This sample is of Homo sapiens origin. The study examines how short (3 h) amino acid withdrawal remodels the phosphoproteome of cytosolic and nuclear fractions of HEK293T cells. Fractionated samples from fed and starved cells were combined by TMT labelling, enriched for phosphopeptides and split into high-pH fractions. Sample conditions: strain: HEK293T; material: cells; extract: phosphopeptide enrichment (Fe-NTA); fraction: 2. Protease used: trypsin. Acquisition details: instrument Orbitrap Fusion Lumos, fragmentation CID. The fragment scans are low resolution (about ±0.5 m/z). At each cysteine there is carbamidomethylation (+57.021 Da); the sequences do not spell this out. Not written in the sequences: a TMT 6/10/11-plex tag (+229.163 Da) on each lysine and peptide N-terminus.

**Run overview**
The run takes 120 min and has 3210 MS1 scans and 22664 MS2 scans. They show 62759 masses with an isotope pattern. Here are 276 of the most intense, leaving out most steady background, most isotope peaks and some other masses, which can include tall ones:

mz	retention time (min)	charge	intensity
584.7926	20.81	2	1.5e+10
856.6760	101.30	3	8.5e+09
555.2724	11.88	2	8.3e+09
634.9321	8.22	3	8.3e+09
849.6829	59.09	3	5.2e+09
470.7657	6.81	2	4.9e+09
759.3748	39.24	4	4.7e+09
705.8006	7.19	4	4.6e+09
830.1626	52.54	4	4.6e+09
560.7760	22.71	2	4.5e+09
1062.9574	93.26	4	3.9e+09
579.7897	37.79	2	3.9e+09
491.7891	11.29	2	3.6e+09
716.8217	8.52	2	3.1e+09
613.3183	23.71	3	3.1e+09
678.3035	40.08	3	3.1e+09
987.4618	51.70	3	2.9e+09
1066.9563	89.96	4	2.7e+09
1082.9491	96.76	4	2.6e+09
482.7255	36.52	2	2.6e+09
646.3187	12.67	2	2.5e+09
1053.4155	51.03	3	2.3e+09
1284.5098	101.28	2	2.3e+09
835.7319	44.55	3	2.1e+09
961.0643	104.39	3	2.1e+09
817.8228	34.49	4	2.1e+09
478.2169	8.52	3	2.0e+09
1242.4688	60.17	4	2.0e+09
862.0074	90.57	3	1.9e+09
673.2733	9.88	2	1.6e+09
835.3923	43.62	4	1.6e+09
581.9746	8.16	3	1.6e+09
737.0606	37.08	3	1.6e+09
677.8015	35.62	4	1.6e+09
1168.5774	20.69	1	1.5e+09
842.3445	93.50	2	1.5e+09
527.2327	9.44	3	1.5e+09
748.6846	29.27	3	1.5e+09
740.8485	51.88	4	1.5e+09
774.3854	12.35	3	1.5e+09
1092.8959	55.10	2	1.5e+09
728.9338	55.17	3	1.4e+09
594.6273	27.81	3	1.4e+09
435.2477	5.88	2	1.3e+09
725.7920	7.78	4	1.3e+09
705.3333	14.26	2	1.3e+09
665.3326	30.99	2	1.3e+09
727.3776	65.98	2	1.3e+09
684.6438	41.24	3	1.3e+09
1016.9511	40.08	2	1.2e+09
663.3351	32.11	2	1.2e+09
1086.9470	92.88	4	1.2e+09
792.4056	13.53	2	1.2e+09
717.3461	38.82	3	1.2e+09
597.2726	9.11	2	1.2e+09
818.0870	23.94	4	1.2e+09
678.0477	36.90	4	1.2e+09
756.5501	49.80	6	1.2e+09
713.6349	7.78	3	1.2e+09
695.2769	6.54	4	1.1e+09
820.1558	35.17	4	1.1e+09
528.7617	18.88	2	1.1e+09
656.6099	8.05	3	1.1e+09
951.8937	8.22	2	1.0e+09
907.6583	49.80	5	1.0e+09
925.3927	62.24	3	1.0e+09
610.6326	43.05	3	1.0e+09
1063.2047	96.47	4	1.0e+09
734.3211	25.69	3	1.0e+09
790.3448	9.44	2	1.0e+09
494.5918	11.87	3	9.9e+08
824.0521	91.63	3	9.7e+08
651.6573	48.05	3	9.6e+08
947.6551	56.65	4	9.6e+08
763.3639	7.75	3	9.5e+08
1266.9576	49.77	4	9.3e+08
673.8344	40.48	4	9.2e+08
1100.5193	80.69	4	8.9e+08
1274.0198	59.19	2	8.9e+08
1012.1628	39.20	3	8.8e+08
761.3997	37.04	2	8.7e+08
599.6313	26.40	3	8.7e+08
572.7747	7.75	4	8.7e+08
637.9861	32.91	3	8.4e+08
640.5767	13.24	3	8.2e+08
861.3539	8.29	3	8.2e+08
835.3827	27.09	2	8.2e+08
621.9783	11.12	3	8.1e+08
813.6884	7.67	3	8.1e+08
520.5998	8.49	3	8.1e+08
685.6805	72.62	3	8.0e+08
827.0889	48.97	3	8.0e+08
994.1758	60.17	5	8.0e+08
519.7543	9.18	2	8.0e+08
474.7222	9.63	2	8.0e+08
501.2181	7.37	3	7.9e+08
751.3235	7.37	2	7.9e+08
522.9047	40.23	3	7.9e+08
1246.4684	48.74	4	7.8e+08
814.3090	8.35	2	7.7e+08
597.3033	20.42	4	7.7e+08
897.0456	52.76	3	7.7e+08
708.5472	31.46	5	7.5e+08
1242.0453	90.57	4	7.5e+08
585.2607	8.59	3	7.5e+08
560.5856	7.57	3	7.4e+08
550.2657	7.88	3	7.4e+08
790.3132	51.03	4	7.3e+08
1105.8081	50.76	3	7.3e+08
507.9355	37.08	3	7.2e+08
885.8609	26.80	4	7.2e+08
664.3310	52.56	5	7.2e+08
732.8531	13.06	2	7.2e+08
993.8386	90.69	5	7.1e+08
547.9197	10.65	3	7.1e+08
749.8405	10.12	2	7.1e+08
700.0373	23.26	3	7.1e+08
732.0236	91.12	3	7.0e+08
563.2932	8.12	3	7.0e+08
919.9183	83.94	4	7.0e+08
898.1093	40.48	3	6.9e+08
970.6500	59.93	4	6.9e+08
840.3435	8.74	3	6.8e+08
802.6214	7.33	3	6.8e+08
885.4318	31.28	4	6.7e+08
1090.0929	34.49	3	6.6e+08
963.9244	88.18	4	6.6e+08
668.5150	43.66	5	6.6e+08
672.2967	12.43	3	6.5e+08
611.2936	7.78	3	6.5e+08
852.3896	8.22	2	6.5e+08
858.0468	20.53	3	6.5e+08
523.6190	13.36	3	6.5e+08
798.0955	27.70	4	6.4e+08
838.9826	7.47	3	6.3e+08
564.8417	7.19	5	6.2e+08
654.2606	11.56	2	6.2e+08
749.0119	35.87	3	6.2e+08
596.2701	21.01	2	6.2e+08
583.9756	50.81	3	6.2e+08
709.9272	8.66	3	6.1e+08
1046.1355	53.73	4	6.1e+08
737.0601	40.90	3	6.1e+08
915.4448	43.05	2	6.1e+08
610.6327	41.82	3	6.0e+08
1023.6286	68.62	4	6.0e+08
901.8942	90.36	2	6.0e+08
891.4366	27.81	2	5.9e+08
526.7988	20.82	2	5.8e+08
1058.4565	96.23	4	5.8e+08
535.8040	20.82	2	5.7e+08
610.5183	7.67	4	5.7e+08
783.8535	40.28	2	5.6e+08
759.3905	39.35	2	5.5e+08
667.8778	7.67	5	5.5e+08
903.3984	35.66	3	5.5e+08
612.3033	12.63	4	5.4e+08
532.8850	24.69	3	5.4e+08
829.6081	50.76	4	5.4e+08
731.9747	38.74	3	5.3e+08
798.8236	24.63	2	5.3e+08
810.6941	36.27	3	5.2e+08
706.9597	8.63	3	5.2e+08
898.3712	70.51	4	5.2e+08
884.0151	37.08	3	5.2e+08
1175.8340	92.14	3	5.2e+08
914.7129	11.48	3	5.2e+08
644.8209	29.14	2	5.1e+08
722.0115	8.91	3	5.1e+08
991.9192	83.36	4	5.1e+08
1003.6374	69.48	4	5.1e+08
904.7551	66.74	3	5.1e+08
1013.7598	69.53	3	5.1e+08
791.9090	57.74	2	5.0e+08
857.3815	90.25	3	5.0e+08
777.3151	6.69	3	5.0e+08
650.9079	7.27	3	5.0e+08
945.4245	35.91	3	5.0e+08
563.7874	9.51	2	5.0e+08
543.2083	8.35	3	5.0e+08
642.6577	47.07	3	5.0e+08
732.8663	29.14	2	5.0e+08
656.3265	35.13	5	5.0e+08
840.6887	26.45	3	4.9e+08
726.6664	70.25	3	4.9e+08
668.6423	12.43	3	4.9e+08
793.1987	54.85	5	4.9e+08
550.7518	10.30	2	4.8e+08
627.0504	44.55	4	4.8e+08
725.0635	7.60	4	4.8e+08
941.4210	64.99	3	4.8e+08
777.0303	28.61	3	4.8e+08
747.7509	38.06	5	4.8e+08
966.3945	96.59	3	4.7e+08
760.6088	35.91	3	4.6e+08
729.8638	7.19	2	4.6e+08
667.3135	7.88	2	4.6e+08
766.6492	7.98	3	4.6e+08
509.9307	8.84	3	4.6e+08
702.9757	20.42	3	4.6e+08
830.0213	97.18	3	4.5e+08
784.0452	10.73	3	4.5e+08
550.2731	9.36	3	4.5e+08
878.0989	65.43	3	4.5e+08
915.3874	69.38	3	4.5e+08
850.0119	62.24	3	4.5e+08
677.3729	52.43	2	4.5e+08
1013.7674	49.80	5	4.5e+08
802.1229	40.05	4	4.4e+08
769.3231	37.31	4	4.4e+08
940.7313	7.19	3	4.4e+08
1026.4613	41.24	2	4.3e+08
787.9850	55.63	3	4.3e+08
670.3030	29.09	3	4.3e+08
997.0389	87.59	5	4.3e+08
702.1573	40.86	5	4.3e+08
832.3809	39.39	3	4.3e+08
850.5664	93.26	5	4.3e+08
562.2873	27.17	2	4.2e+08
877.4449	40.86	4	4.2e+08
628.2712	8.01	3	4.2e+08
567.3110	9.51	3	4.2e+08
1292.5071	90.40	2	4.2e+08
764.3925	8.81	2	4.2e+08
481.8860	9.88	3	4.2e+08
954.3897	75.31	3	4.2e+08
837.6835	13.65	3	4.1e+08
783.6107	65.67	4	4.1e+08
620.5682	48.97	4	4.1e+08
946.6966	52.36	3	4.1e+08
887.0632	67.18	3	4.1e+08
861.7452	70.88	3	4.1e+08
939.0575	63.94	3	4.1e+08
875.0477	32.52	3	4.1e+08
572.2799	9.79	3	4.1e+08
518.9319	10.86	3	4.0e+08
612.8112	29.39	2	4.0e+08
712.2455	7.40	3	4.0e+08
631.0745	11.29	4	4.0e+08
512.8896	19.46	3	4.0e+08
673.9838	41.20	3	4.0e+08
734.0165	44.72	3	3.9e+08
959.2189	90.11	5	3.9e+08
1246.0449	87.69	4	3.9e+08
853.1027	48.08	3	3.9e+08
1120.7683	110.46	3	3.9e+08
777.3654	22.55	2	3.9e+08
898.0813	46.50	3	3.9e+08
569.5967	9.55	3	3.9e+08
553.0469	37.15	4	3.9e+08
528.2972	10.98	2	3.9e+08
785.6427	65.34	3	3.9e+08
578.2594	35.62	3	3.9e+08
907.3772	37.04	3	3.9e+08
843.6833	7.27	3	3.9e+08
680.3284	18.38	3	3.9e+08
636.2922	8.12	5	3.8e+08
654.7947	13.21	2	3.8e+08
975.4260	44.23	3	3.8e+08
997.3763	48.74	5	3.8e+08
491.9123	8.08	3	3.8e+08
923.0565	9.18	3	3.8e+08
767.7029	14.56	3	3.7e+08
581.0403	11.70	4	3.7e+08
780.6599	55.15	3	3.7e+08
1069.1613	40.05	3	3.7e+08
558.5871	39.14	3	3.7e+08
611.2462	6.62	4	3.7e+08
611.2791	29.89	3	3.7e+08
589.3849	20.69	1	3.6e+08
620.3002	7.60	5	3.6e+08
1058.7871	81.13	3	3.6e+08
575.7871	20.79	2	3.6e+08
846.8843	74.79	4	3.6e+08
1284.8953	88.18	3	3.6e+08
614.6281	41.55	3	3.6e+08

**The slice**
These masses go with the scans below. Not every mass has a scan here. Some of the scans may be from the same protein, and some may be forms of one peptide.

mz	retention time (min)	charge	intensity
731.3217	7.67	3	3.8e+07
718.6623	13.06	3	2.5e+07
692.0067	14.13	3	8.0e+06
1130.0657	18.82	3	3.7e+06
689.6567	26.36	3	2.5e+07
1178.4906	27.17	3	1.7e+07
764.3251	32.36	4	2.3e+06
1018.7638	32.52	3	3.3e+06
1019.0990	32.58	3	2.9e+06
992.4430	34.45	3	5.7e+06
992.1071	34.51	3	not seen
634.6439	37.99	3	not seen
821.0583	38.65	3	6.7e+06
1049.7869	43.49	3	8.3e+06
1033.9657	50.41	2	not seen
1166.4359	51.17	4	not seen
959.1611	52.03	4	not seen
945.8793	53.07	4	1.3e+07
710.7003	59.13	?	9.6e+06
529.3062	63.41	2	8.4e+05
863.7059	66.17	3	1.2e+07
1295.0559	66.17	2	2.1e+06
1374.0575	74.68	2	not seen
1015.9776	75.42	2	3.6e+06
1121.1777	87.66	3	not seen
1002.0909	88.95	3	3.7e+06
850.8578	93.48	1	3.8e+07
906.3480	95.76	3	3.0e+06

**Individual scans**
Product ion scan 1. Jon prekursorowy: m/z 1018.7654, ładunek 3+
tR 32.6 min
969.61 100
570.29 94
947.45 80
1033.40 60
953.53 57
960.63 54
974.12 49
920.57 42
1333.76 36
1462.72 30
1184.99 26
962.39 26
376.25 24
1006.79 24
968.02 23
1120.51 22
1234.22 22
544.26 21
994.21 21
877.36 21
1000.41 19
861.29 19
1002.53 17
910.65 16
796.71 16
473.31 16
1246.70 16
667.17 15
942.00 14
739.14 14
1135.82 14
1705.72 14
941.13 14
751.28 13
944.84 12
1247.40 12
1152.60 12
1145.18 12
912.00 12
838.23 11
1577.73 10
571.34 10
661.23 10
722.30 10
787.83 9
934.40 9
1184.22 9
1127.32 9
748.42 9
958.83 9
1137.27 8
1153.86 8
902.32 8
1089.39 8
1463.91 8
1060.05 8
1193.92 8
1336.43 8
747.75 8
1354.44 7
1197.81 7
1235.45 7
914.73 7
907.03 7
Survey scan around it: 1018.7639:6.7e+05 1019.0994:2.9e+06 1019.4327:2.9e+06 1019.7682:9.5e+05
Interpreted peaks: 376.25 (y1), 570.29 (y3), 751.28 (y4), 838.23 (y5), 953.53 (y6), 796.71 (y11++), 861.29 (y12++), 1089.39 (y17++), 1153.86 (y18++), 1197.81 (y19++), 661.23 (b4), 748.42 (b5), 877.36 (b6), 934.40 (b7), 1033.40 (b8), 1333.76 (b11), 667.17 (b11++), 1462.72 (b12), 1577.73 (b13), 1705.72 (b14), 1152.60 (b19++), 747.75 (y11-H3PO4++), 787.83 (y11-H2O++), 962.39 (y15-H3PO4++), 1145.18 (y18-H2O++), 1060.05 (b18-H3PO4++), 1193.92 (b20-H3PO4++), 473.31 (y2 or b2), 910.65 (b15++ or y13++), 958.83 (y14-H2O++ or b16-H2O++), 968.02 (y14++ or b16++), 1002.53 (b17-H3PO4++ or y15-H2O++), 1120.51 (y7 or b9), 571.34 (y3 13C), 1463.91 (b12 13C)
Putative peptide: QDTSSEGVSNVEDQNDS[Phospho]DST[Phospho]PPK
Confidence: highly likely
From: Zinc finger E-box-binding homeobox 1 (ZEB1, P37275)

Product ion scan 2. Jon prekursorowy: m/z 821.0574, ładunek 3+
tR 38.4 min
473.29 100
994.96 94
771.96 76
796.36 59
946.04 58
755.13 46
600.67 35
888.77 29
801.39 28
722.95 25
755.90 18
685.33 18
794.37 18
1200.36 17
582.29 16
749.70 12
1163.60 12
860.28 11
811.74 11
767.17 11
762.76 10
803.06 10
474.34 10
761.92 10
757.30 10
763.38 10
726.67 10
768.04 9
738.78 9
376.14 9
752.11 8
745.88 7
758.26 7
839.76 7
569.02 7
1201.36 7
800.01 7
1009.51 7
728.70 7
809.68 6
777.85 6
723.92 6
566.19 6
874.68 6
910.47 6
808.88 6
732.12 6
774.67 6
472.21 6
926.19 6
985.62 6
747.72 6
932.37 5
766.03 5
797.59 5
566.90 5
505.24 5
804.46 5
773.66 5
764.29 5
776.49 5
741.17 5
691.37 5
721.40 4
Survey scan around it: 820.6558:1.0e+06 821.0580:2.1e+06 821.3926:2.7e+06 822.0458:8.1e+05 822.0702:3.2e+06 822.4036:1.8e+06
Interpreted peaks: 376.14 (y1), 473.29 (y2), 685.33 (y4), 1009.51 (y7), 505.24 (y7++), 1163.60 (y9), 582.29 (y9++), 801.39 (y12++), 860.28 (b5), 994.96 (b15++), 874.68 (y14-H3PO4++), 1200.36 (b8-H3PO4), 600.67 (b8-H3PO4++), 946.04 (b15-H3PO4++), 726.67 (b10++ or b11-H3PO4++), 888.77 (b13++ or b14-H3PO4++), 474.34 (y2 13C), 1201.36 (b8-H3PO4 13C)
Putative peptide: QEEEDRDS[Phospho]PGPQVPDPK
Confidence: almost certain
From: Pleckstrin homology-like domain family B member 3 (PHLDB3, Q6NSJ2)

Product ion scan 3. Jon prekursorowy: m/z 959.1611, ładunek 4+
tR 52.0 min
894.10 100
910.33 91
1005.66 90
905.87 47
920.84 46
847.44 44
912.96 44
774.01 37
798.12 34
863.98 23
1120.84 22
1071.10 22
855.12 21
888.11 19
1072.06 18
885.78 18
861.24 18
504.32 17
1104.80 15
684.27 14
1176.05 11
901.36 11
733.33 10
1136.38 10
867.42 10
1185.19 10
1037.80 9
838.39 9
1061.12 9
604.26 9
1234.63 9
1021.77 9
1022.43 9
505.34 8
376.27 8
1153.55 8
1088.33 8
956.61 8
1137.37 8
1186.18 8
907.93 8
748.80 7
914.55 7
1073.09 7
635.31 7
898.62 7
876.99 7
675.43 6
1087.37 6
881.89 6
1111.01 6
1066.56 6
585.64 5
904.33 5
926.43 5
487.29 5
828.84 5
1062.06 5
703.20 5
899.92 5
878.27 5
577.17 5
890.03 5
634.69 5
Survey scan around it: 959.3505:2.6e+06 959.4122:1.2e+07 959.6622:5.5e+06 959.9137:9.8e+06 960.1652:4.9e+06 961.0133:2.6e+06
Interpreted peaks: 376.27 (y1), 504.32 (y2), 774.01 (y11++), 1005.66 (y15++), 1071.10 (y16++), 1120.84 (y17++), 1185.19 (y18++), 1234.63 (y19++), 733.33 (b10++), 847.44 (b12++), 1061.12 (b16++), 487.29 (y2-NH3), 907.93 (y14-H3PO4++), 956.61 (y15-H3PO4++), 1176.05 (y18-H2O++), 1066.56 (b7-H2O), 577.17 (b8-H3PO4++), 634.69 (b9-H3PO4++), 748.80 (b11-H3PO4++), 863.98 (b13-H3PO4++), 798.12 (b11++ or b12-H3PO4++), 1136.38 (y18-H3PO4++ or b17-NH3++), 1153.55 (b8-H3PO4 or b27+++)
Putative peptide: RNTSS[Phospho]DNS[Phospho]DVEVMPAQS[Phospho]PREDEESSIQK
Confidence: less likely
Other possibilities: RNTS[Phospho]SDNS[Phospho]DVEVMPAQS[Phospho]PREDEESSIQK, less likely; RNTS[Phospho]S[Phospho]DNSDVEVMPAQS[Phospho]PREDEESSIQK, less likely; RNT[Phospho]SSDNS[Phospho]DVEVMPAQS[Phospho]PREDEESSIQK, less likely
These differ only in where the modification sits.
From: Chromodomain-helicase-DNA-binding protein 8 (CHD8, Q9HCK8), if the peptide is right

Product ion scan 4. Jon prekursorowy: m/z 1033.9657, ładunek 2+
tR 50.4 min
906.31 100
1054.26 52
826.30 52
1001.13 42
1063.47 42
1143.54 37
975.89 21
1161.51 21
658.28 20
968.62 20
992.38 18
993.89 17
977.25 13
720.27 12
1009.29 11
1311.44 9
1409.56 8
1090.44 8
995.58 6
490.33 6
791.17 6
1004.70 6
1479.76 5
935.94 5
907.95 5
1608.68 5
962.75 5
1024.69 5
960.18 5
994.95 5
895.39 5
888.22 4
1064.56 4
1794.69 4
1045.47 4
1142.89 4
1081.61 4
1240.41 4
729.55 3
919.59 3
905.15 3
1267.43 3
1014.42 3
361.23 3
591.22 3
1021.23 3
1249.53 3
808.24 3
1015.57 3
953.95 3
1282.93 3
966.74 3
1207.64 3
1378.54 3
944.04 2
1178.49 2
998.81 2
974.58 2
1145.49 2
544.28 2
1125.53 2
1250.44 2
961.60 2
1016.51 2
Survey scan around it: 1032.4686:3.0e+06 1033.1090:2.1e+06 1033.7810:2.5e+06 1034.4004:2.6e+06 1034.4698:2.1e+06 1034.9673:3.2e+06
Interpreted peaks: 658.28 (y6), 826.30 (y8), 1090.44 (y10), 1161.51 (y11), 490.33 (b2), 591.22 (b3), 720.27 (b4), 791.17 (b5), 906.31 (b6), 977.25 (b7), 1409.56 (b11), 544.28 (y5-NH3), 895.39 (y9-H3PO4), 992.38 (y10-H3PO4), 1063.47 (y11-H3PO4), 1178.49 (y12-H3PO4), 1249.53 (y13-H3PO4), 1378.54 (y14-H3PO4), 1479.76 (y15-H3PO4), 888.22 (b6-H2O), 1143.54 (b9-H3PO4), 1240.41 (b10-H3PO4), 1311.44 (b11-H3PO4), 1794.69 (b16-H3PO4), 1064.56 (y11-H3PO4 13C), 1250.44 (y13-H3PO4 13C)
Putative peptide: METEADAPS[Phospho]PAPSLGER
Confidence: almost certain
From: Chromodomain-helicase-DNA-binding protein 3 (CHD3, Q12873)

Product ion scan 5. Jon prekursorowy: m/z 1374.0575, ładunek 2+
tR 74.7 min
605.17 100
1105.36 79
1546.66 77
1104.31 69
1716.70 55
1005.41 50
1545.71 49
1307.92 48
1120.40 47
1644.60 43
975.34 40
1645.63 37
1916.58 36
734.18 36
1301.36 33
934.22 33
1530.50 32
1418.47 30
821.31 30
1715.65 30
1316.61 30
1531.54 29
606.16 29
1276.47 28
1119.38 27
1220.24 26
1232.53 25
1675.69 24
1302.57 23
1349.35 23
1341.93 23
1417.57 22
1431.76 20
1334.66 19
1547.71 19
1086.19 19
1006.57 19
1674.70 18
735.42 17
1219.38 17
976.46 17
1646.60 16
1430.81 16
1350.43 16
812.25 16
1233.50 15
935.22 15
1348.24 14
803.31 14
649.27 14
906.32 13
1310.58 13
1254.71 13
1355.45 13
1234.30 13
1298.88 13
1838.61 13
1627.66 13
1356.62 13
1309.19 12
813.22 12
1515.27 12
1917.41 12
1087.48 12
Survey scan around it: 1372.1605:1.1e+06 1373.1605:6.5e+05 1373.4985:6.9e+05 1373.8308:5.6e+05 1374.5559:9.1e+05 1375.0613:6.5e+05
Interpreted peaks: 649.27 (y5), 812.25 (y6), 975.34 (y7), 1104.31 (y8), 1219.38 (y9), 1515.27 (y11), 605.17 (b3), 734.18 (b4), 821.31 (b5), 934.22 (b6), 1005.41 (b7), 1119.38 (b8), 1232.53 (b9), 1417.57 (y11-H3PO4), 1530.50 (y12-H3PO4), 1644.60 (y13-H3PO4), 1715.65 (y14-H3PO4), 803.31 (b5-H2O), 1545.71 (b12-H3PO4), 1674.70 (b13-H3PO4), 906.32 (a6), 606.16 (b3 13C), 935.22 (b6 13C), 976.46 (y7 13C), 1006.57 (b7 13C), 1233.50 (b9 13C), 1531.54 (y12-H3PO4 13C), 1645.63 (y13-H3PO4 13C)
Putative peptide: EMDESLANLS[Phospho]EDEYYSEEER
Confidence: almost certain
From: Lysine-specific histone demethylase 1A (KDM1A, O60341)

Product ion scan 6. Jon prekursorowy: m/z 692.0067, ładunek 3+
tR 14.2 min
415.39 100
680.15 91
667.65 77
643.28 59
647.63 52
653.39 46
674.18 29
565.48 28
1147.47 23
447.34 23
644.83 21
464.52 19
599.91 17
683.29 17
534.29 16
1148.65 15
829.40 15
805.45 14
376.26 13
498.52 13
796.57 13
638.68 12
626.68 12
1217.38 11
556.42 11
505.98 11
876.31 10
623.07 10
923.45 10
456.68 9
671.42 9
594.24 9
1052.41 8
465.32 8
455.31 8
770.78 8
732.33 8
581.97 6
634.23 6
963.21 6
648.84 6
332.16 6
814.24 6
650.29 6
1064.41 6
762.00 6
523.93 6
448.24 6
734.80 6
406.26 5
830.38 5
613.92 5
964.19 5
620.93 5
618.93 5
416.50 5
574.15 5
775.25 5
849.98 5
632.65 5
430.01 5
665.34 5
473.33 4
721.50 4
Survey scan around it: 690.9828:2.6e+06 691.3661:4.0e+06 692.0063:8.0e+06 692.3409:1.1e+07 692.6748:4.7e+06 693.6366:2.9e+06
Interpreted peaks: 376.26 (y1), 447.34 (y2), 534.29 (y3), 732.33 (y5), 829.40 (y6), 415.39 (y6++), 505.98 (y7++), 556.42 (y8++), 599.91 (y9++), 650.29 (y10++), 775.25 (b6), 876.31 (b7), 1064.41 (b9), 770.78 (b13++), 814.24 (b14++), 849.98 (b15++), 643.28 (b5-H2O), 473.33 (b8-H2O++), 1147.47 (b10-H3PO4), 574.15 (b10-H3PO4++), 671.42 (b12-H3PO4++), 762.00 (b13-H2O++), 805.45 (b14-H2O++), 623.07 (b11-H3PO4++ or b10++), 448.24 (y2 13C), 1148.65 (b10-H3PO4 13C)
Putative peptide: SATDGNTSTT[Phospho]PPTSAK
Confidence: about even
Other possibilities: SATDGNTS[Phospho]TTPPTSAK, less likely; SATDGNTST[Phospho]TPPTSAK, less likely
These differ only in where the modification sits.
From: Isoform 2 of Cullin-4B (CUL4B, Q13620-1) (or a close relative)

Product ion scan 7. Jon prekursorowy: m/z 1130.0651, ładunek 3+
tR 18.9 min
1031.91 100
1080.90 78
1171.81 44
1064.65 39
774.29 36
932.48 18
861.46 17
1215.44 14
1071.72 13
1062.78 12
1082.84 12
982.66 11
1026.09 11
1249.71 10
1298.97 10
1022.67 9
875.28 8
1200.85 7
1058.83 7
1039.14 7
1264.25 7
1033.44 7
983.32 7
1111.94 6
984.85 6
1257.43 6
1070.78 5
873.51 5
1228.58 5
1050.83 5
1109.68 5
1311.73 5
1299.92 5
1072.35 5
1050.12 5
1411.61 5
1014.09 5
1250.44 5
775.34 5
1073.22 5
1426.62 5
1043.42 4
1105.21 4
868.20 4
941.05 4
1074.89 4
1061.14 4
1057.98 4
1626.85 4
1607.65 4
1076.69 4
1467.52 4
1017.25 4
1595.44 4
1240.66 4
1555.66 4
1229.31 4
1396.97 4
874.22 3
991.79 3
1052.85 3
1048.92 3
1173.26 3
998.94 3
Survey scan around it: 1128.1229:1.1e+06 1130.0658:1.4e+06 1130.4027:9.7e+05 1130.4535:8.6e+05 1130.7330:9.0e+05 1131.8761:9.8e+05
Interpreted peaks: 774.29 (y7), 861.46 (y8), 932.48 (y9), 1426.62 (y13), 1555.66 (y14), 1026.09 (y18++), 1257.43 (y21++), 875.28 (b5), 1467.52 (b9), 1595.44 (b10), 1082.84 (b15++), 1607.65 (b25++), 1043.42 (y10-H2O), 1215.44 (b18-H3PO4++), 1298.97 (b19-H2O++), 775.34 (y7 13C)
Putative peptide: HDYDDS[Phospho]S[Phospho]EEQS[Phospho]AEDSYEASPGSETQR
Confidence: more likely than not
Other possibilities: HDY[Phospho]DDS[Phospho]SEEQS[Phospho]AEDSYEASPGSETQR, less likely
These differ only in where the modification sits.
From: Isoform 5 of RNA-binding protein 10 (RBM10, P98175-5) (or a close relative)

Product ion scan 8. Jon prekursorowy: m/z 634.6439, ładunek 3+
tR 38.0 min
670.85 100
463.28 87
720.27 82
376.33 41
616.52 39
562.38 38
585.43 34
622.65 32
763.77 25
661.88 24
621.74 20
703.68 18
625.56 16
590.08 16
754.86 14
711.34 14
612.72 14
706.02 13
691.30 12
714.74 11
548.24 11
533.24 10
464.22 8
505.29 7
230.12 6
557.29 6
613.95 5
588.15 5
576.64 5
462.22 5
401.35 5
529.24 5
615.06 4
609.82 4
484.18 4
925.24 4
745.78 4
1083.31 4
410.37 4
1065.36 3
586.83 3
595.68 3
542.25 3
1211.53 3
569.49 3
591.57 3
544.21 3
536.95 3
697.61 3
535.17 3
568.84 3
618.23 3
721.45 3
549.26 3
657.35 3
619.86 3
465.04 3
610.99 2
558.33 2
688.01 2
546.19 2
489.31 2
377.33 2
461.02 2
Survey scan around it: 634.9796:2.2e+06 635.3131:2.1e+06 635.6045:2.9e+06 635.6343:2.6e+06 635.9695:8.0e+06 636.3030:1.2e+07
Interpreted peaks: 376.33 (y1), 463.28 (y2), 562.38 (y3), 691.30 (y4), 410.37 (y5++), 489.31 (y7++), 529.24 (b3), 925.24 (b7), 1083.31 (b9), 542.25 (b9++), 1211.53 (b10), 670.85 (b11++), 720.27 (b12++), 763.77 (b13++), 609.82 (y10-H3PO4++), 533.24 (b9-H2O++), 557.29 (b10-H3PO4++), 621.74 (b11-H3PO4++), 661.88 (b11-H2O++), 711.34 (b12-H2O++), 714.74 (b13-H3PO4++), 754.86 (b13-H2O++), 377.33 (y1 13C), 464.22 (y2 13C)
Putative peptide: DIAGS[Phospho]GDGTQEVSK
Confidence: almost certain
From: SAFB-like transcription modulator (SLTM, Q9NWH9)

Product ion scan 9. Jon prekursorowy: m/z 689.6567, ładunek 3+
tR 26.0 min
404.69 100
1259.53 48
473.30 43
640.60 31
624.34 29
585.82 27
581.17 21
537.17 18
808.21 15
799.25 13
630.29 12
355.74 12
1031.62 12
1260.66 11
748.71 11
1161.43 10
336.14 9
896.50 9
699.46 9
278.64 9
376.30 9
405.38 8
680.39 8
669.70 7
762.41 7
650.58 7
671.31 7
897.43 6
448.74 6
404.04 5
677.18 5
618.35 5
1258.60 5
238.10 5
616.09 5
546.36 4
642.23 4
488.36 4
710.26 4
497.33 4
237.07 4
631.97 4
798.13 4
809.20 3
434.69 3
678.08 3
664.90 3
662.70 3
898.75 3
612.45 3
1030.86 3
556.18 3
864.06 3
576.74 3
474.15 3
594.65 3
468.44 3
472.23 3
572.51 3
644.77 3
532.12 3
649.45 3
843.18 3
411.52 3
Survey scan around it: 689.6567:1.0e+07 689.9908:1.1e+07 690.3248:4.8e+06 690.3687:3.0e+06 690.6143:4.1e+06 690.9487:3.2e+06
Interpreted peaks: 376.30 (y1), 473.30 (y2), 808.21 (y5), 404.69 (y5++), 1259.53 (b10), 278.64 (y3-H3PO4++), 355.74 (y5-H3PO4++), 488.36 (y8-H3PO4++), 799.25 (b6-H3PO4), 896.50 (b7-H3PO4), 448.74 (b7-H3PO4++), 497.33 (b8-H3PO4++), 1161.43 (b10-H3PO4), 581.17 (b10-H3PO4++), 1258.60 (b11-H3PO4), 748.71 (b13-H3PO4++), 585.82 (y9++ or b9-H2O++), 630.29 (b10++ or b11-H3PO4++), 474.15 (y2 13C), 809.20 (y5 13C), 1260.66 (b10 13C)
Putative peptide: QEAGDS[Phospho]PPPAPGT[Phospho]PK
Confidence: almost certain
From: Transcription initiation factor TFIID subunit 6 (TAF6, P49848)

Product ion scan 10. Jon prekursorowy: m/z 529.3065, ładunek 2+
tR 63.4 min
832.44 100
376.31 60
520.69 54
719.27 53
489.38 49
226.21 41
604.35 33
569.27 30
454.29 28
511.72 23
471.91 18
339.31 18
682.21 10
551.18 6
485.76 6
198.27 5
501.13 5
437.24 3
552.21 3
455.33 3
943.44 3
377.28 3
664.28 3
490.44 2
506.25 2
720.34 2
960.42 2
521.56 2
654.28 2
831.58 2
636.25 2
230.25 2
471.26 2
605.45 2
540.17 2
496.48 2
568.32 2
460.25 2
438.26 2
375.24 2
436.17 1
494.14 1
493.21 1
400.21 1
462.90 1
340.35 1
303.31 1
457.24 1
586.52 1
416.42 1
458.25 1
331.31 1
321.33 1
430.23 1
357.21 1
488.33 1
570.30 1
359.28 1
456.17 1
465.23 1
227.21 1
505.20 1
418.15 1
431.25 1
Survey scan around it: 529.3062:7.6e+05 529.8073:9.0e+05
Interpreted peaks: nothing assigned
Putative peptide: no confident match

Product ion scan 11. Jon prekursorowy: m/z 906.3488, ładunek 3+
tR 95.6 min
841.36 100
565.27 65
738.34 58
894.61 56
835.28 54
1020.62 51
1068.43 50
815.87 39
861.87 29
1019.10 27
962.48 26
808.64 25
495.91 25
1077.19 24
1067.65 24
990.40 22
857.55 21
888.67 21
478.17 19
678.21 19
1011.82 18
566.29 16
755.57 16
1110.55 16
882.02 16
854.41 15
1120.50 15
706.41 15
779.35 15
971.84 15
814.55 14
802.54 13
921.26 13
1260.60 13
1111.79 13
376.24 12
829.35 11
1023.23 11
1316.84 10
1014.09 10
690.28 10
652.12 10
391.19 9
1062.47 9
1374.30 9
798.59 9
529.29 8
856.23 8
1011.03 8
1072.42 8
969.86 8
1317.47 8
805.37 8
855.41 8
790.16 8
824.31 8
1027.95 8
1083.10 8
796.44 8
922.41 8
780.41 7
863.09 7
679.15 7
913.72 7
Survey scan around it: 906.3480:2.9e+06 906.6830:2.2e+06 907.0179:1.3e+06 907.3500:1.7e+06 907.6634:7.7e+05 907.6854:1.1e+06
Interpreted peaks: 391.19 (y3), 478.17 (y4), 565.27 (y5), 678.21 (y6), 779.35 (y7), 894.61 (y8), 1110.55 (y10), 690.28 (b4), 857.55 (b5), 969.86 (b14++), 1020.62 (b15++), 1077.19 (b16++), 1120.50 (b17++), 738.34 (y13-H3PO4++), 824.31 (y15-H3PO4++), 882.02 (y16-H3PO4++), 755.57 (b11-H3PO4++), 1027.95 (b16-H3PO4++), 566.29 (y5 13C), 679.15 (y6 13C), 780.41 (y7 13C)
Putative peptide: LSLFS[Phospho]DGDS[Phospho]S[Phospho]ESEDTLSSSER
Confidence: about even
Other possibilities: LS[Phospho]LFSDGDS[Phospho]S[Phospho]ESEDTLSSSER, less likely
These differ only in where the modification sits.
From: Serine/threonine-protein kinase VRK3 (VRK3, Q8IV63), if the peptide is right

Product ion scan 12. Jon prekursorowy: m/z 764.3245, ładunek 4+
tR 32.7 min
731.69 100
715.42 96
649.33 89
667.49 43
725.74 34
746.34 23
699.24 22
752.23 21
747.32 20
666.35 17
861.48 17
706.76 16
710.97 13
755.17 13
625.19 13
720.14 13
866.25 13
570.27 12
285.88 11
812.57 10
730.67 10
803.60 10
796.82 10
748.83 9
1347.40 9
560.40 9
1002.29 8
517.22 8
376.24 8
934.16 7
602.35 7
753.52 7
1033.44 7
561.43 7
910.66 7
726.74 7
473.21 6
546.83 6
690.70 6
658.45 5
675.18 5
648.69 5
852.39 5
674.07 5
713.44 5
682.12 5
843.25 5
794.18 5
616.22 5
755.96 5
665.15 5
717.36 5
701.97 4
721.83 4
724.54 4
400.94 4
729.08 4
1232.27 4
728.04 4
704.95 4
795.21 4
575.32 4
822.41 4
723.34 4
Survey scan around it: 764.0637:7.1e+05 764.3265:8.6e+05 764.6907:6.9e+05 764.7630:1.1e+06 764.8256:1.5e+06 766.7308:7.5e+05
The same neutral mass as scan 1, at another charge and at about the same time. Shared peaks include scan 1's b8, b11++, y3, y11++ and y12++.
Interpreted peaks: 570.27 (y3), 285.88 (y3++), 796.82 (y11++), 861.48 (y12++), 1033.44 (b8), 517.22 (b8++), 667.49 (b11++), 731.69 (b12++), 812.57 (y12-H3PO4++), 658.45 (b11-H2O++), 1002.29 (b17-H3PO4++ or y15-H2O++)
Putative peptide: QDTSSEGVSNVEDQNDS[Phospho]DST[Phospho]PPK
Confidence: about even
Other possibilities: QDTSSEGVSNVEDQNDS[Phospho]DS[Phospho]TPPK, less likely; QDTSSEGVSNVEDQNDSDS[Phospho]T[Phospho]PPK, less likely
These differ only in where the modification sits.
From: Zinc finger E-box-binding homeobox 1 (ZEB1, P37275)

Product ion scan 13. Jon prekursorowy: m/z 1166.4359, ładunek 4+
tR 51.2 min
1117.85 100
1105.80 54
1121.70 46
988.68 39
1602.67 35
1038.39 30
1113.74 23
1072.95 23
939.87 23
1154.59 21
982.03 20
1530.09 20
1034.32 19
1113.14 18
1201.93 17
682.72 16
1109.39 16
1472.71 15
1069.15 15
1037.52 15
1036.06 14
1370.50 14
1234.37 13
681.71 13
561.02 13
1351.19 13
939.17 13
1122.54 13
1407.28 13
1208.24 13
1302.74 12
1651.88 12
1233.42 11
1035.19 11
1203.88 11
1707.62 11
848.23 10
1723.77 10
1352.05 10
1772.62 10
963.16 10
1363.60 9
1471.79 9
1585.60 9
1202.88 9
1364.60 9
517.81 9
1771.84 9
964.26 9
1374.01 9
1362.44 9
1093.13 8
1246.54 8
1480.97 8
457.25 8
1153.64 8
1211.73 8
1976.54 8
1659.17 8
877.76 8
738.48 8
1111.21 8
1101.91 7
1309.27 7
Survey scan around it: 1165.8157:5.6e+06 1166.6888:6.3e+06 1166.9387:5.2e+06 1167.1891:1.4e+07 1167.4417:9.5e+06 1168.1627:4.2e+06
Interpreted peaks: 561.02 (y9++), 682.72 (y11++), 1121.70 (y18++), 1351.19 (y21++), 1234.37 (y30+++), 457.25 (b2), 1034.32 (b7), 1105.80 (b8), 1233.42 (b9), 1211.73 (b18++), 1585.60 (b24++), 1707.62 (b26++), 738.48 (y12-H2O++), 1976.54 (b31-H3PO4++), 1035.19 (b7 13C)
Putative peptide: QVNYNDAAQEDQDNQS[Phospho]EYS[Phospho]VGS[Phospho]EEEDEDFDERPEGR
Confidence: more likely than not
Other possibilities: QVNYNDAAQEDQDNQS[Phospho]EY[Phospho]SVGS[Phospho]EEEDEDFDERPEGR, less likely
These differ only in where the modification sits.
From: Chromodomain-helicase-DNA-binding protein 3 (CHD3, Q12873), if the peptide is right

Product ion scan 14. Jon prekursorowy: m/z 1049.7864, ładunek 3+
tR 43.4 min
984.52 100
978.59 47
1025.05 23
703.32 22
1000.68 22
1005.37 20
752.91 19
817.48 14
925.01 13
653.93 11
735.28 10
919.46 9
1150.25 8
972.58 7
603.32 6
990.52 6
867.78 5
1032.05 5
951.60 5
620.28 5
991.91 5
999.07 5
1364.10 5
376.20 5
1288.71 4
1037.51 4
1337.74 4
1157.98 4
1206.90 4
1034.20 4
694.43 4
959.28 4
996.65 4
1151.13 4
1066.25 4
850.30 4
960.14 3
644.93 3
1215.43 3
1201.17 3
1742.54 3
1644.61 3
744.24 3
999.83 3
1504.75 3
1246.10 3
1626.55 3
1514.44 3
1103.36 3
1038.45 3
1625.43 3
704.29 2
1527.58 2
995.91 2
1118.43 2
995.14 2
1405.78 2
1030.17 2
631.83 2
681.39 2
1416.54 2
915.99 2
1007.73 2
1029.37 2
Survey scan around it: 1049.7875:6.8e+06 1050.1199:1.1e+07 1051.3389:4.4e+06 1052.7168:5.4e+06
Interpreted peaks: 376.20 (y1), 620.28 (y3), 735.28 (y4), 850.30 (y5), 1514.44 (y10), 1742.54 (y12), 653.93 (b9++), 1405.78 (b10), 703.32 (b10++), 1504.75 (b11), 752.91 (b11++), 817.48 (b12++), 925.01 (b14++), 1206.90 (b18++), 919.46 (y6-H3PO4), 1416.54 (y10-H3PO4), 1644.61 (y12-H3PO4), 1118.43 (y17-H3PO4++), 1157.98 (b18-H3PO4++), 1215.43 (b19-H3PO4++), 1337.74 (b21-H3PO4++)
Putative peptide: RNNVTNYNTVVETNS[Phospho]DS[Phospho]DDEDK
Confidence: highly likely
Other possibilities: RNNVTNYNTVVET[Phospho]NSDS[Phospho]DDEDK, less likely
These differ only in where the modification sits.
From: Zinc finger E-box-binding homeobox 1 (ZEB1, P37275)

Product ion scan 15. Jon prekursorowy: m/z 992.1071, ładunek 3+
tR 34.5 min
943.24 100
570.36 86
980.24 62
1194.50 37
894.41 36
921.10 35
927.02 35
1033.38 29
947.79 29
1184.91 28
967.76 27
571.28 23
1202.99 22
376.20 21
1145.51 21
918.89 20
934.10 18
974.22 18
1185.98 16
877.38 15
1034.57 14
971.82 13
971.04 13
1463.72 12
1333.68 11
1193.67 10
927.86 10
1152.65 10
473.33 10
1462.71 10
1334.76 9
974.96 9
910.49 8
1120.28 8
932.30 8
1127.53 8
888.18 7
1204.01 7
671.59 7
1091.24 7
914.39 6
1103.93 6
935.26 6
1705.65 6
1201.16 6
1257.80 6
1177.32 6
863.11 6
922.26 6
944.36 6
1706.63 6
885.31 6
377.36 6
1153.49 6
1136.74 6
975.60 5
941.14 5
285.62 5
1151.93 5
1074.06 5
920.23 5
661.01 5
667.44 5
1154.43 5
Interpreted peaks: 376.20 (y1), 473.33 (y2), 570.36 (y3), 285.62 (y3++), 671.59 (y4), 1201.16 (y20++), 877.38 (b6), 1033.38 (b8), 1333.68 (b11), 667.44 (b11++), 1462.71 (b12), 1705.65 (b14), 910.49 (b15++), 967.76 (b16++), 1152.65 (b19++), 918.89 (y14-H2O++), 1151.93 (y20-H3PO4++), 971.82 (y15++ or y16-H3PO4++), 1202.99 (b20++ or b21-H3PO4++), 377.36 (y1 13C), 571.28 (y3 13C), 1034.57 (b8 13C), 1334.76 (b11 13C), 1706.63 (b14 13C)
Putative peptide: QDTSSEGVSNVEDQNDS[Phospho]DSTPPK
Confidence: about even
Other possibilities: QDTSSEGVSNVEDQNDSDS[Phospho]TPPK, about even; QDTSSEGVSNVEDQNDSDST[Phospho]PPK, less likely
These differ only in where the modification sits.
From: Zinc finger E-box-binding homeobox 1 (ZEB1, P37275)

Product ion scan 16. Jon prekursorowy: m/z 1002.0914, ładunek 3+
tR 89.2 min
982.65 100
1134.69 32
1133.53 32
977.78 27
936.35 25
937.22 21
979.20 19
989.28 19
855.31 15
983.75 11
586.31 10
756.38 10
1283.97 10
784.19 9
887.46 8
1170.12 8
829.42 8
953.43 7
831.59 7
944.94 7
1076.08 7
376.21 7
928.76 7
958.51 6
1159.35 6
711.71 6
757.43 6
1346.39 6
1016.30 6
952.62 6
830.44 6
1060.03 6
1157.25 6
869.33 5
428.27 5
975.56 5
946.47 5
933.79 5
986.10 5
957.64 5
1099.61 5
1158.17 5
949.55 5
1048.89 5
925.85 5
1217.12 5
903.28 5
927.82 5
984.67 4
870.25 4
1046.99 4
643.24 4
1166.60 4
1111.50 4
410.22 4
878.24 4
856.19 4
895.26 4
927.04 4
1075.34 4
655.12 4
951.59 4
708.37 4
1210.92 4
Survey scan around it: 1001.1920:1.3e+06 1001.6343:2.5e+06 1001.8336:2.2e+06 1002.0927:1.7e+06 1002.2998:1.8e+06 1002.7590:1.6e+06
Interpreted peaks: 655.12 (y5), 784.19 (y6), 1157.25 (y9), 936.35 (y15++), 1075.34 (y17++), 586.31 (b4), 643.24 (b5), 756.38 (b6), 1133.53 (b9), 1283.97 (b21++), 895.26 (y7-H2O), 887.46 (y15-H3PO4++ or y14++), 757.43 (b6 13C), 1158.17 (y9 13C)
Putative peptide: GSLVGLVDYPDDEEEDEEEESS[Phospho]PR
Confidence: more likely than not
Other possibilities: GSLVGLVDYPDDEEEDEEEES[Phospho]SPR, less likely
These differ only in where the modification sits.
From: Serine/threonine-protein phosphatase 4 regulatory subunit 3B (PPP4R3B, Q5MIZ7)

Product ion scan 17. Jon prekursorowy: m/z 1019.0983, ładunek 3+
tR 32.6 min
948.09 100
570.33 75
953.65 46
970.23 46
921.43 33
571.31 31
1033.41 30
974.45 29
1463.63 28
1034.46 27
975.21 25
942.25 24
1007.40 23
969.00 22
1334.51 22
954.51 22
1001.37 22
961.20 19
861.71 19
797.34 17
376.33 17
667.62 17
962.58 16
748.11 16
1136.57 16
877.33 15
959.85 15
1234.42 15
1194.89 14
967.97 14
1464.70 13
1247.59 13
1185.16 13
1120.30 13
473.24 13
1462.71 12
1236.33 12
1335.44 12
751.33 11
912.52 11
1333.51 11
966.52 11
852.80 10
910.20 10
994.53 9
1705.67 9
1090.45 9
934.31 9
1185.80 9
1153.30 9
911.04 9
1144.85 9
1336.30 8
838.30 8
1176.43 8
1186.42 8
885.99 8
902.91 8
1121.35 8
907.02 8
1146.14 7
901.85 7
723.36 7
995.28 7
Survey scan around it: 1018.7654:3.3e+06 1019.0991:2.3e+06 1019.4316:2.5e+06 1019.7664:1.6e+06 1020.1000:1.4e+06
Interpreted peaks: 376.33 (y1), 570.33 (y3), 751.33 (y4), 838.30 (y5), 953.65 (y6), 877.33 (b6), 934.31 (b7), 1033.41 (b8), 1333.51 (b11), 667.62 (b11++), 1462.71 (b12), 1705.67 (b14), 962.58 (y15-H3PO4++), 473.24 (y2 or b2), 748.11 (y11-H3PO4++ or b5), 861.71 (y12++ or y13-H3PO4++), 967.97 (y14++ or b16++), 1120.30 (y7 or b9), 571.31 (y3 13C), 954.51 (y6 13C)
Putative peptide: QDTSSEGVSNVEDQNDS[Phospho]DST[Phospho]PPK with an M+1 precursor
Confidence: more likely than not
Other possibilities: QDTSSEGVSNVEDQNDSDS[Phospho]T[Phospho]PPK with an M+1 precursor, less likely; QDTSSEGVSNVEDQNDS[Phospho]DS[Phospho]TPPK with an M+1 precursor, less likely
These differ only in where the modification sits.
From: Zinc finger E-box-binding homeobox 1 (ZEB1, P37275)

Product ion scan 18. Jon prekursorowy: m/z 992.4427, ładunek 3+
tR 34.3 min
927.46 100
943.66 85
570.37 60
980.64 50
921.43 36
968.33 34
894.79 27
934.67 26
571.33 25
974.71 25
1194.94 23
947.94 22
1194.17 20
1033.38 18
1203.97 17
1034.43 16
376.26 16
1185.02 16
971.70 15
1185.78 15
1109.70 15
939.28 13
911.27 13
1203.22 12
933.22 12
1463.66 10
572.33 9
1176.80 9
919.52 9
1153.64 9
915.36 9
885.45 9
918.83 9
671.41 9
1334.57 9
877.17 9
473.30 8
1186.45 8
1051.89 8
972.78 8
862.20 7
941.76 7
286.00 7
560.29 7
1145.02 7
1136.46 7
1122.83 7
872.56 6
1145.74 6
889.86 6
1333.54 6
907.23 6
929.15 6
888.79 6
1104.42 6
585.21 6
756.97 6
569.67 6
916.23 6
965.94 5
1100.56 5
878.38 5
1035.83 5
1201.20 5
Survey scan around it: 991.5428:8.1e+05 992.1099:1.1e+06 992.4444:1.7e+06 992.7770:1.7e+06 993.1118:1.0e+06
Interpreted peaks: 376.26 (y1), 570.37 (y3), 671.41 (y4), 756.97 (y11++), 927.46 (y14++), 971.70 (y15++), 1201.20 (y20++), 877.17 (b6), 1033.38 (b8), 1333.54 (b11), 968.33 (b16++), 1194.17 (b20-H2O++), 473.30 (y2 or b2), 571.33 (y3 13C)
Putative peptide: QDTSSEGVSNVEDQNDS[Phospho]DSTPPK with an M+1 precursor
Confidence: less likely
Other possibilities: QDTSSEGVSNVEDQNDSDS[Phospho]TPPK with an M+1 precursor, less likely; QDTSSEGVSN[Deamidated]VEDQNDS[Phospho]DSTPPK, less likely; Q[Deamidated]DTSSEGVSNVEDQNDS[Phospho]DSTPPK, less likely
From: Zinc finger E-box-binding homeobox 1 (ZEB1, P37275), if the peptide is right

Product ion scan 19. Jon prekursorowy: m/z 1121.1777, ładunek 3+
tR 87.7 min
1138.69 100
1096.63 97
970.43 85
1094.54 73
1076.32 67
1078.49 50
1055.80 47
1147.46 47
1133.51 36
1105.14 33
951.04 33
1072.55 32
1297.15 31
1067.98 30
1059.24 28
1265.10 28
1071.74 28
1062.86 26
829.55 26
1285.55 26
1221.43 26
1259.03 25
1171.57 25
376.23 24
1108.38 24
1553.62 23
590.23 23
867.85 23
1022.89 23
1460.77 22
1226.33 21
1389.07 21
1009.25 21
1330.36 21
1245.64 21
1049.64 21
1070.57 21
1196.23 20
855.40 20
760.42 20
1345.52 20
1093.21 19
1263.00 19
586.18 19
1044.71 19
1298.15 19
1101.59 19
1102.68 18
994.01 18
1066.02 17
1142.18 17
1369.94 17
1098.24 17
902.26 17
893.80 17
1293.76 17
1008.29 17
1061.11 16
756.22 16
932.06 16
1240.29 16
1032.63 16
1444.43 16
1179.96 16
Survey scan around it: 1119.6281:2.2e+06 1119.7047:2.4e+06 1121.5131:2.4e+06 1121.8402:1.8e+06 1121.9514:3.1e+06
Interpreted peaks: 376.23 (y1), 951.04 (y13++), 1009.25 (y14++), 586.18 (b4), 756.22 (b6), 855.40 (b7), 970.43 (b8), 1133.51 (b9), 1345.52 (b11), 1460.77 (b12), 1240.29 (b20++), 1147.46 (y17-H3PO4++), 1389.07 (y22-H3PO4++ or y21++)
Putative peptide: GSLVGLVDYPDDEEEDEEEESS[Phospho]PRK
Confidence: more likely than not
Other possibilities: GSLVGLVDYPDDEEEDEEEES[Phospho]SPRK, less likely
These differ only in where the modification sits.
From: Serine/threonine-protein phosphatase 4 regulatory subunit 3B (PPP4R3B, Q5MIZ7)

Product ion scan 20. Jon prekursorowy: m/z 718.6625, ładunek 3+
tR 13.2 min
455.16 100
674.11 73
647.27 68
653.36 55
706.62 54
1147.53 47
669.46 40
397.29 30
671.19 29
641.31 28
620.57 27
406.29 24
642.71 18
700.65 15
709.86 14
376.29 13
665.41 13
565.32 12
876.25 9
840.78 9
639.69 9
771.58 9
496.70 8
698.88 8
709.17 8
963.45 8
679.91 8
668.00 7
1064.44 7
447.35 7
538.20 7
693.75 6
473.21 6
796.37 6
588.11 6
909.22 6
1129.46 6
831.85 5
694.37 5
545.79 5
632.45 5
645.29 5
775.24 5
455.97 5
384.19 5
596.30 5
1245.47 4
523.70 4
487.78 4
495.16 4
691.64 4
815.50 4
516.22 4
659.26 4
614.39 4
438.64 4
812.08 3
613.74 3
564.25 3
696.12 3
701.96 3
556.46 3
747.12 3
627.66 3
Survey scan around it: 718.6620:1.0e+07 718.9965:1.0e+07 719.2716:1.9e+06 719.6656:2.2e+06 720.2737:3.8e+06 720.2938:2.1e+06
Interpreted peaks: 376.29 (y1), 447.35 (y2), 455.16 (y6++), 639.69 (y9++), 775.24 (b6), 876.25 (b7), 963.45 (b8), 1064.44 (b9), 1245.47 (b10), 516.22 (y3-H3PO4), 406.29 (y6-H3PO4++), 496.70 (y7-H3PO4++), 641.31 (y10-H3PO4++), 1147.53 (b10-H3PO4), 671.19 (b12-H3PO4++), 840.78 (b15-H3PO4++)
Putative peptide: SATDGNTSTT[Phospho]PPTS[Phospho]AK
Confidence: more likely than not
Other possibilities: SATDGNTSTT[Phospho]PPT[Phospho]SAK, less likely; SATDGNTS[Phospho]TTPPTS[Phospho]AK, less likely
These differ only in where the modification sits.
From: Isoform 2 of Cullin-4B (CUL4B, Q13620-1) (or a close relative)

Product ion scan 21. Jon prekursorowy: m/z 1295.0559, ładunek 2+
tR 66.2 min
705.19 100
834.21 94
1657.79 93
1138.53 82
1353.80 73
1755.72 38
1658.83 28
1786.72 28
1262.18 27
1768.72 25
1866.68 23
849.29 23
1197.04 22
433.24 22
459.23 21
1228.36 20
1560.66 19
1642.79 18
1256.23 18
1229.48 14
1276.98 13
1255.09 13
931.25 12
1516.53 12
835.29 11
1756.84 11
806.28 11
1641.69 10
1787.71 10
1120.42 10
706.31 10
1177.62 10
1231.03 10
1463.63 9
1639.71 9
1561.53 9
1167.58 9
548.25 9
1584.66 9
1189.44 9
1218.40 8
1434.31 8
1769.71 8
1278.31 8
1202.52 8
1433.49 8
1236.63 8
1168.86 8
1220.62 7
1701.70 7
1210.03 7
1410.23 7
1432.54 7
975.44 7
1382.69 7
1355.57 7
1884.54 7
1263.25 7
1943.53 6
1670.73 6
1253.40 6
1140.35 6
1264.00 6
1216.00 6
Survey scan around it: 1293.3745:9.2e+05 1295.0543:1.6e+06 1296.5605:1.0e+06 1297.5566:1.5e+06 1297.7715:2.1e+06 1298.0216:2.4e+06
Interpreted peaks: 433.24 (y2), 548.25 (y3), 849.29 (y6), 1236.63 (y9), 1755.72 (y14), 1884.54 (y15), 459.23 (b2), 705.19 (b4), 834.21 (b5), 931.25 (b6), 1353.80 (b10), 1516.53 (b11), 975.44 (y8-H3PO4), 1138.53 (y9-H3PO4), 1218.40 (y9-H2O), 1253.40 (y10-H3PO4), 1463.63 (y12-H3PO4), 1560.66 (y13-H3PO4), 1641.69 (y13-NH3), 1657.79 (y14-H3PO4), 1786.72 (y15-H3PO4), 1866.68 (y15-H2O), 1220.62 (b9-H2O), 1642.79 (b13-H3PO4), 1943.53 (b16-H3PO4), 806.28 (a5), 706.31 (b4 13C), 835.29 (b5 13C), 1756.84 (y14 13C), 1787.71 (y15-H3PO4 13C)
Putative peptide: NDMDEPPPLDYGS[Phospho]GEDDGK
Confidence: almost certain
From: Chromodomain-helicase-DNA-binding protein 3 (CHD3, Q12873)

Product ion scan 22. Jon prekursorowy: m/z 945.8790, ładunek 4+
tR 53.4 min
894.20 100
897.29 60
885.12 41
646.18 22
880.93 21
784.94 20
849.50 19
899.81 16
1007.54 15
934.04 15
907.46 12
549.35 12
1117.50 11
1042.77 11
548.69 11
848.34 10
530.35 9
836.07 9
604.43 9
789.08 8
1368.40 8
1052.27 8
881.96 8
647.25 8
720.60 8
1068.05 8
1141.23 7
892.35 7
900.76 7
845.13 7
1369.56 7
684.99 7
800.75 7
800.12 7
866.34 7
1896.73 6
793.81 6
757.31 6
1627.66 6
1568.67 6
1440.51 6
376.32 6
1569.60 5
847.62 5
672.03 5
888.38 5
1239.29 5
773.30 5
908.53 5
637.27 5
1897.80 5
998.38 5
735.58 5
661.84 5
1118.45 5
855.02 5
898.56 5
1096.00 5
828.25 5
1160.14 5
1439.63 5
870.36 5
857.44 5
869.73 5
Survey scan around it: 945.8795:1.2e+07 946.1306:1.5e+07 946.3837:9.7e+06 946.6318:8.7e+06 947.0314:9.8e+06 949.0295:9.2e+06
Interpreted peaks: 549.35 (y5), 646.18 (y6), 870.36 (y8), 548.69 (y10++), 661.84 (y12++), 793.81 (y14++), 894.20 (y17++), 1042.77 (y20++), 757.31 (b5), 828.25 (b6), 1239.29 (b9), 1368.40 (b10), 1439.63 (b11), 849.50 (b13++), 1896.73 (b15), 998.38 (y10-H3PO4), 773.30 (y15-H3PO4++), 845.13 (y17-H3PO4++), 934.04 (y18-H2O++), 897.29 (b7-H3PO4), 836.07 (b14-H3PO4++), 899.81 (b15-H3PO4++), 784.94 (b12++ or y14-H2O++), 885.12 (b14++ or y17-H2O++), 647.25 (y6 13C), 1369.56 (b10 13C), 1897.80 (b15 13C)
Putative peptide: LEEGVAS[Phospho]DEEAEEAQPGSGPS[Phospho]PEPEGS[Phospho]PPAHPQ
Confidence: highly likely
From: Myosin-14 (MYH14, Q7Z406)

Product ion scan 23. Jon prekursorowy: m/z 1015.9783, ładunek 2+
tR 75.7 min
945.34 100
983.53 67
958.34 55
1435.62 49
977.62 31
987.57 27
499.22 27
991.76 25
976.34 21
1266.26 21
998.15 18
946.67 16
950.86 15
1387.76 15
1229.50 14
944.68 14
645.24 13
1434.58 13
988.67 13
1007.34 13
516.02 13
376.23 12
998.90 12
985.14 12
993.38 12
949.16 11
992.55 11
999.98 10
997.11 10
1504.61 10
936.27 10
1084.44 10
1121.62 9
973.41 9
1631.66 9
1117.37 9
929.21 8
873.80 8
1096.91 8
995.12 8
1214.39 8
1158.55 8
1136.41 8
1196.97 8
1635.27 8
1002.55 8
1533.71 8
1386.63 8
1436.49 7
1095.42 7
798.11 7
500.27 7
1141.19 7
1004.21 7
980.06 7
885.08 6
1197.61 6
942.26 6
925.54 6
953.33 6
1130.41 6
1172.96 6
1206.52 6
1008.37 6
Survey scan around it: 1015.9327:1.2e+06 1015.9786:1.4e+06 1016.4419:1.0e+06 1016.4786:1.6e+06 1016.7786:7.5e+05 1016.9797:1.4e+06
Interpreted peaks: 516.02 (y4), 645.24 (y5), 1434.58 (y12), 1158.55 (b8), 1386.63 (b10), 1117.37 (y9-H2O), 499.22 (b3-H3PO4), 1130.41 (a8), 500.27 (b3-H3PO4 13C)
Putative peptide: VTS[Phospho]PTTYVLDEDEPR
Confidence: more likely than not
Other possibilities: VT[Phospho]SPTTYVLDEDEPR, less likely
These differ only in where the modification sits.
From: Cytosolic carboxypeptidase 1 (AGTPBP1, Q9UPW5)

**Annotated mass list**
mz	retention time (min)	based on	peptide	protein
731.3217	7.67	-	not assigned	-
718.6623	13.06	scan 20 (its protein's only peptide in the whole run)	SATDGNTSTT[Phospho]PPTS[Phospho]AK (site uncertain)	CUL4B (or a close relative) (rests on one peptide)
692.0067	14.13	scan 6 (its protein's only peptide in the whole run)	SATDGNTSTT[Phospho]PPTSAK (site uncertain)	CUL4B (or a close relative) (rests on one peptide)
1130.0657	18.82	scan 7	HDYDDS[Phospho]S[Phospho]EEQS[Phospho]AEDSYEASPGSETQR (site uncertain)	RBM10 (or a close relative)
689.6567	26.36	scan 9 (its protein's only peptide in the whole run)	QEAGDS[Phospho]PPPAPGT[Phospho]PK	TAF6 (rests on one peptide)
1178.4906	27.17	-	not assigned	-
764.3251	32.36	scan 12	QDTSSEGVSNVEDQNDS[Phospho]DST[Phospho]PPK (site uncertain)	ZEB1
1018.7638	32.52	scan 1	QDTSSEGVSNVEDQNDS[Phospho]DST[Phospho]PPK	ZEB1
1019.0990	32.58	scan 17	QDTSSEGVSNVEDQNDS[Phospho]DST[Phospho]PPK with an M+1 precursor (site uncertain)	ZEB1
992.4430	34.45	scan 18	QDTSSEGVSNVEDQNDS[Phospho]DSTPPK with an M+1 precursor (only a guess)	ZEB1, if the peptide is right
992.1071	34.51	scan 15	QDTSSEGVSNVEDQNDS[Phospho]DSTPPK (site uncertain)	ZEB1
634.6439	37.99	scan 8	DIAGS[Phospho]GDGTQEVSK	SLTM
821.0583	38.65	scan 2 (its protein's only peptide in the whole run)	QEEEDRDS[Phospho]PGPQVPDPK	PHLDB3 (rests on one peptide)
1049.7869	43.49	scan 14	RNNVTNYNTVVETNS[Phospho]DS[Phospho]DDEDK (site uncertain)	ZEB1
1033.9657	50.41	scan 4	METEADAPS[Phospho]PAPSLGER	CHD3
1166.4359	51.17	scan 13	QVNYNDAAQEDQDNQS[Phospho]EYS[Phospho]VGS[Phospho]EEEDEDFDERPEGR (uncertain)	CHD3, if the peptide is right
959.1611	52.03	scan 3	RNTSS[Phospho]DNS[Phospho]DVEVMPAQS[Phospho]PREDEESSIQK (only a guess)	CHD8, if the peptide is right
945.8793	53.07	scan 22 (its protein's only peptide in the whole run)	LEEGVAS[Phospho]DEEAEEAQPGSGPS[Phospho]PEPEGS[Phospho]PPAHPQ	MYH14 (rests on one peptide)
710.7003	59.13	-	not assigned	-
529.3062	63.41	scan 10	not assigned	-
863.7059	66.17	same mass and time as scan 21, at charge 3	NDMDEPPPLDYGS[Phospho]GEDDGK	CHD3
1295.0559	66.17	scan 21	NDMDEPPPLDYGS[Phospho]GEDDGK	CHD3
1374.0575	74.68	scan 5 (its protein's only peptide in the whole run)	EMDESLANLS[Phospho]EDEYYSEEER	KDM1A (rests on one peptide)
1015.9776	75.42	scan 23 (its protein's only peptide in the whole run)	VTS[Phospho]PTTYVLDEDEPR (site uncertain)	AGTPBP1 (rests on one peptide)
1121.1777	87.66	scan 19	GSLVGLVDYPDDEEEDEEEESS[Phospho]PRK (site uncertain)	PPP4R3B
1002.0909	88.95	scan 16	GSLVGLVDYPDDEEEDEEEESS[Phospho]PR (site uncertain)	PPP4R3B
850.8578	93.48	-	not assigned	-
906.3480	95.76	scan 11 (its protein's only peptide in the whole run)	LSLFS[Phospho]DGDS[Phospho]S[Phospho]ESEDTLSSSER (uncertain)	VRK3, if the peptide is right (rests on one peptide)

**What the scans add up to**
- Scans 1, 12, 14, 15 and 17: 2 peptides of Zinc finger E-box-binding homeobox 1 (ZEB1, P37275). These scans cover residues 17-38 and 871-893 of its 1124 residues. Scan 18 may belong here too.
- Scans 4 and 21: 2 peptides of Chromodomain-helicase-DNA-binding protein 3 (CHD3, Q12873). These scans cover residues 585-603 and 1593-1609 of its 2000 residues. Scan 13 may belong here too.
- Scans 16 and 19: 2 peptides of Serine/threonine-protein phosphatase 4 regulatory subunit 3B (PPP4R3B, Q5MIZ7). These scans cover residues 819-843 of its 849 residues.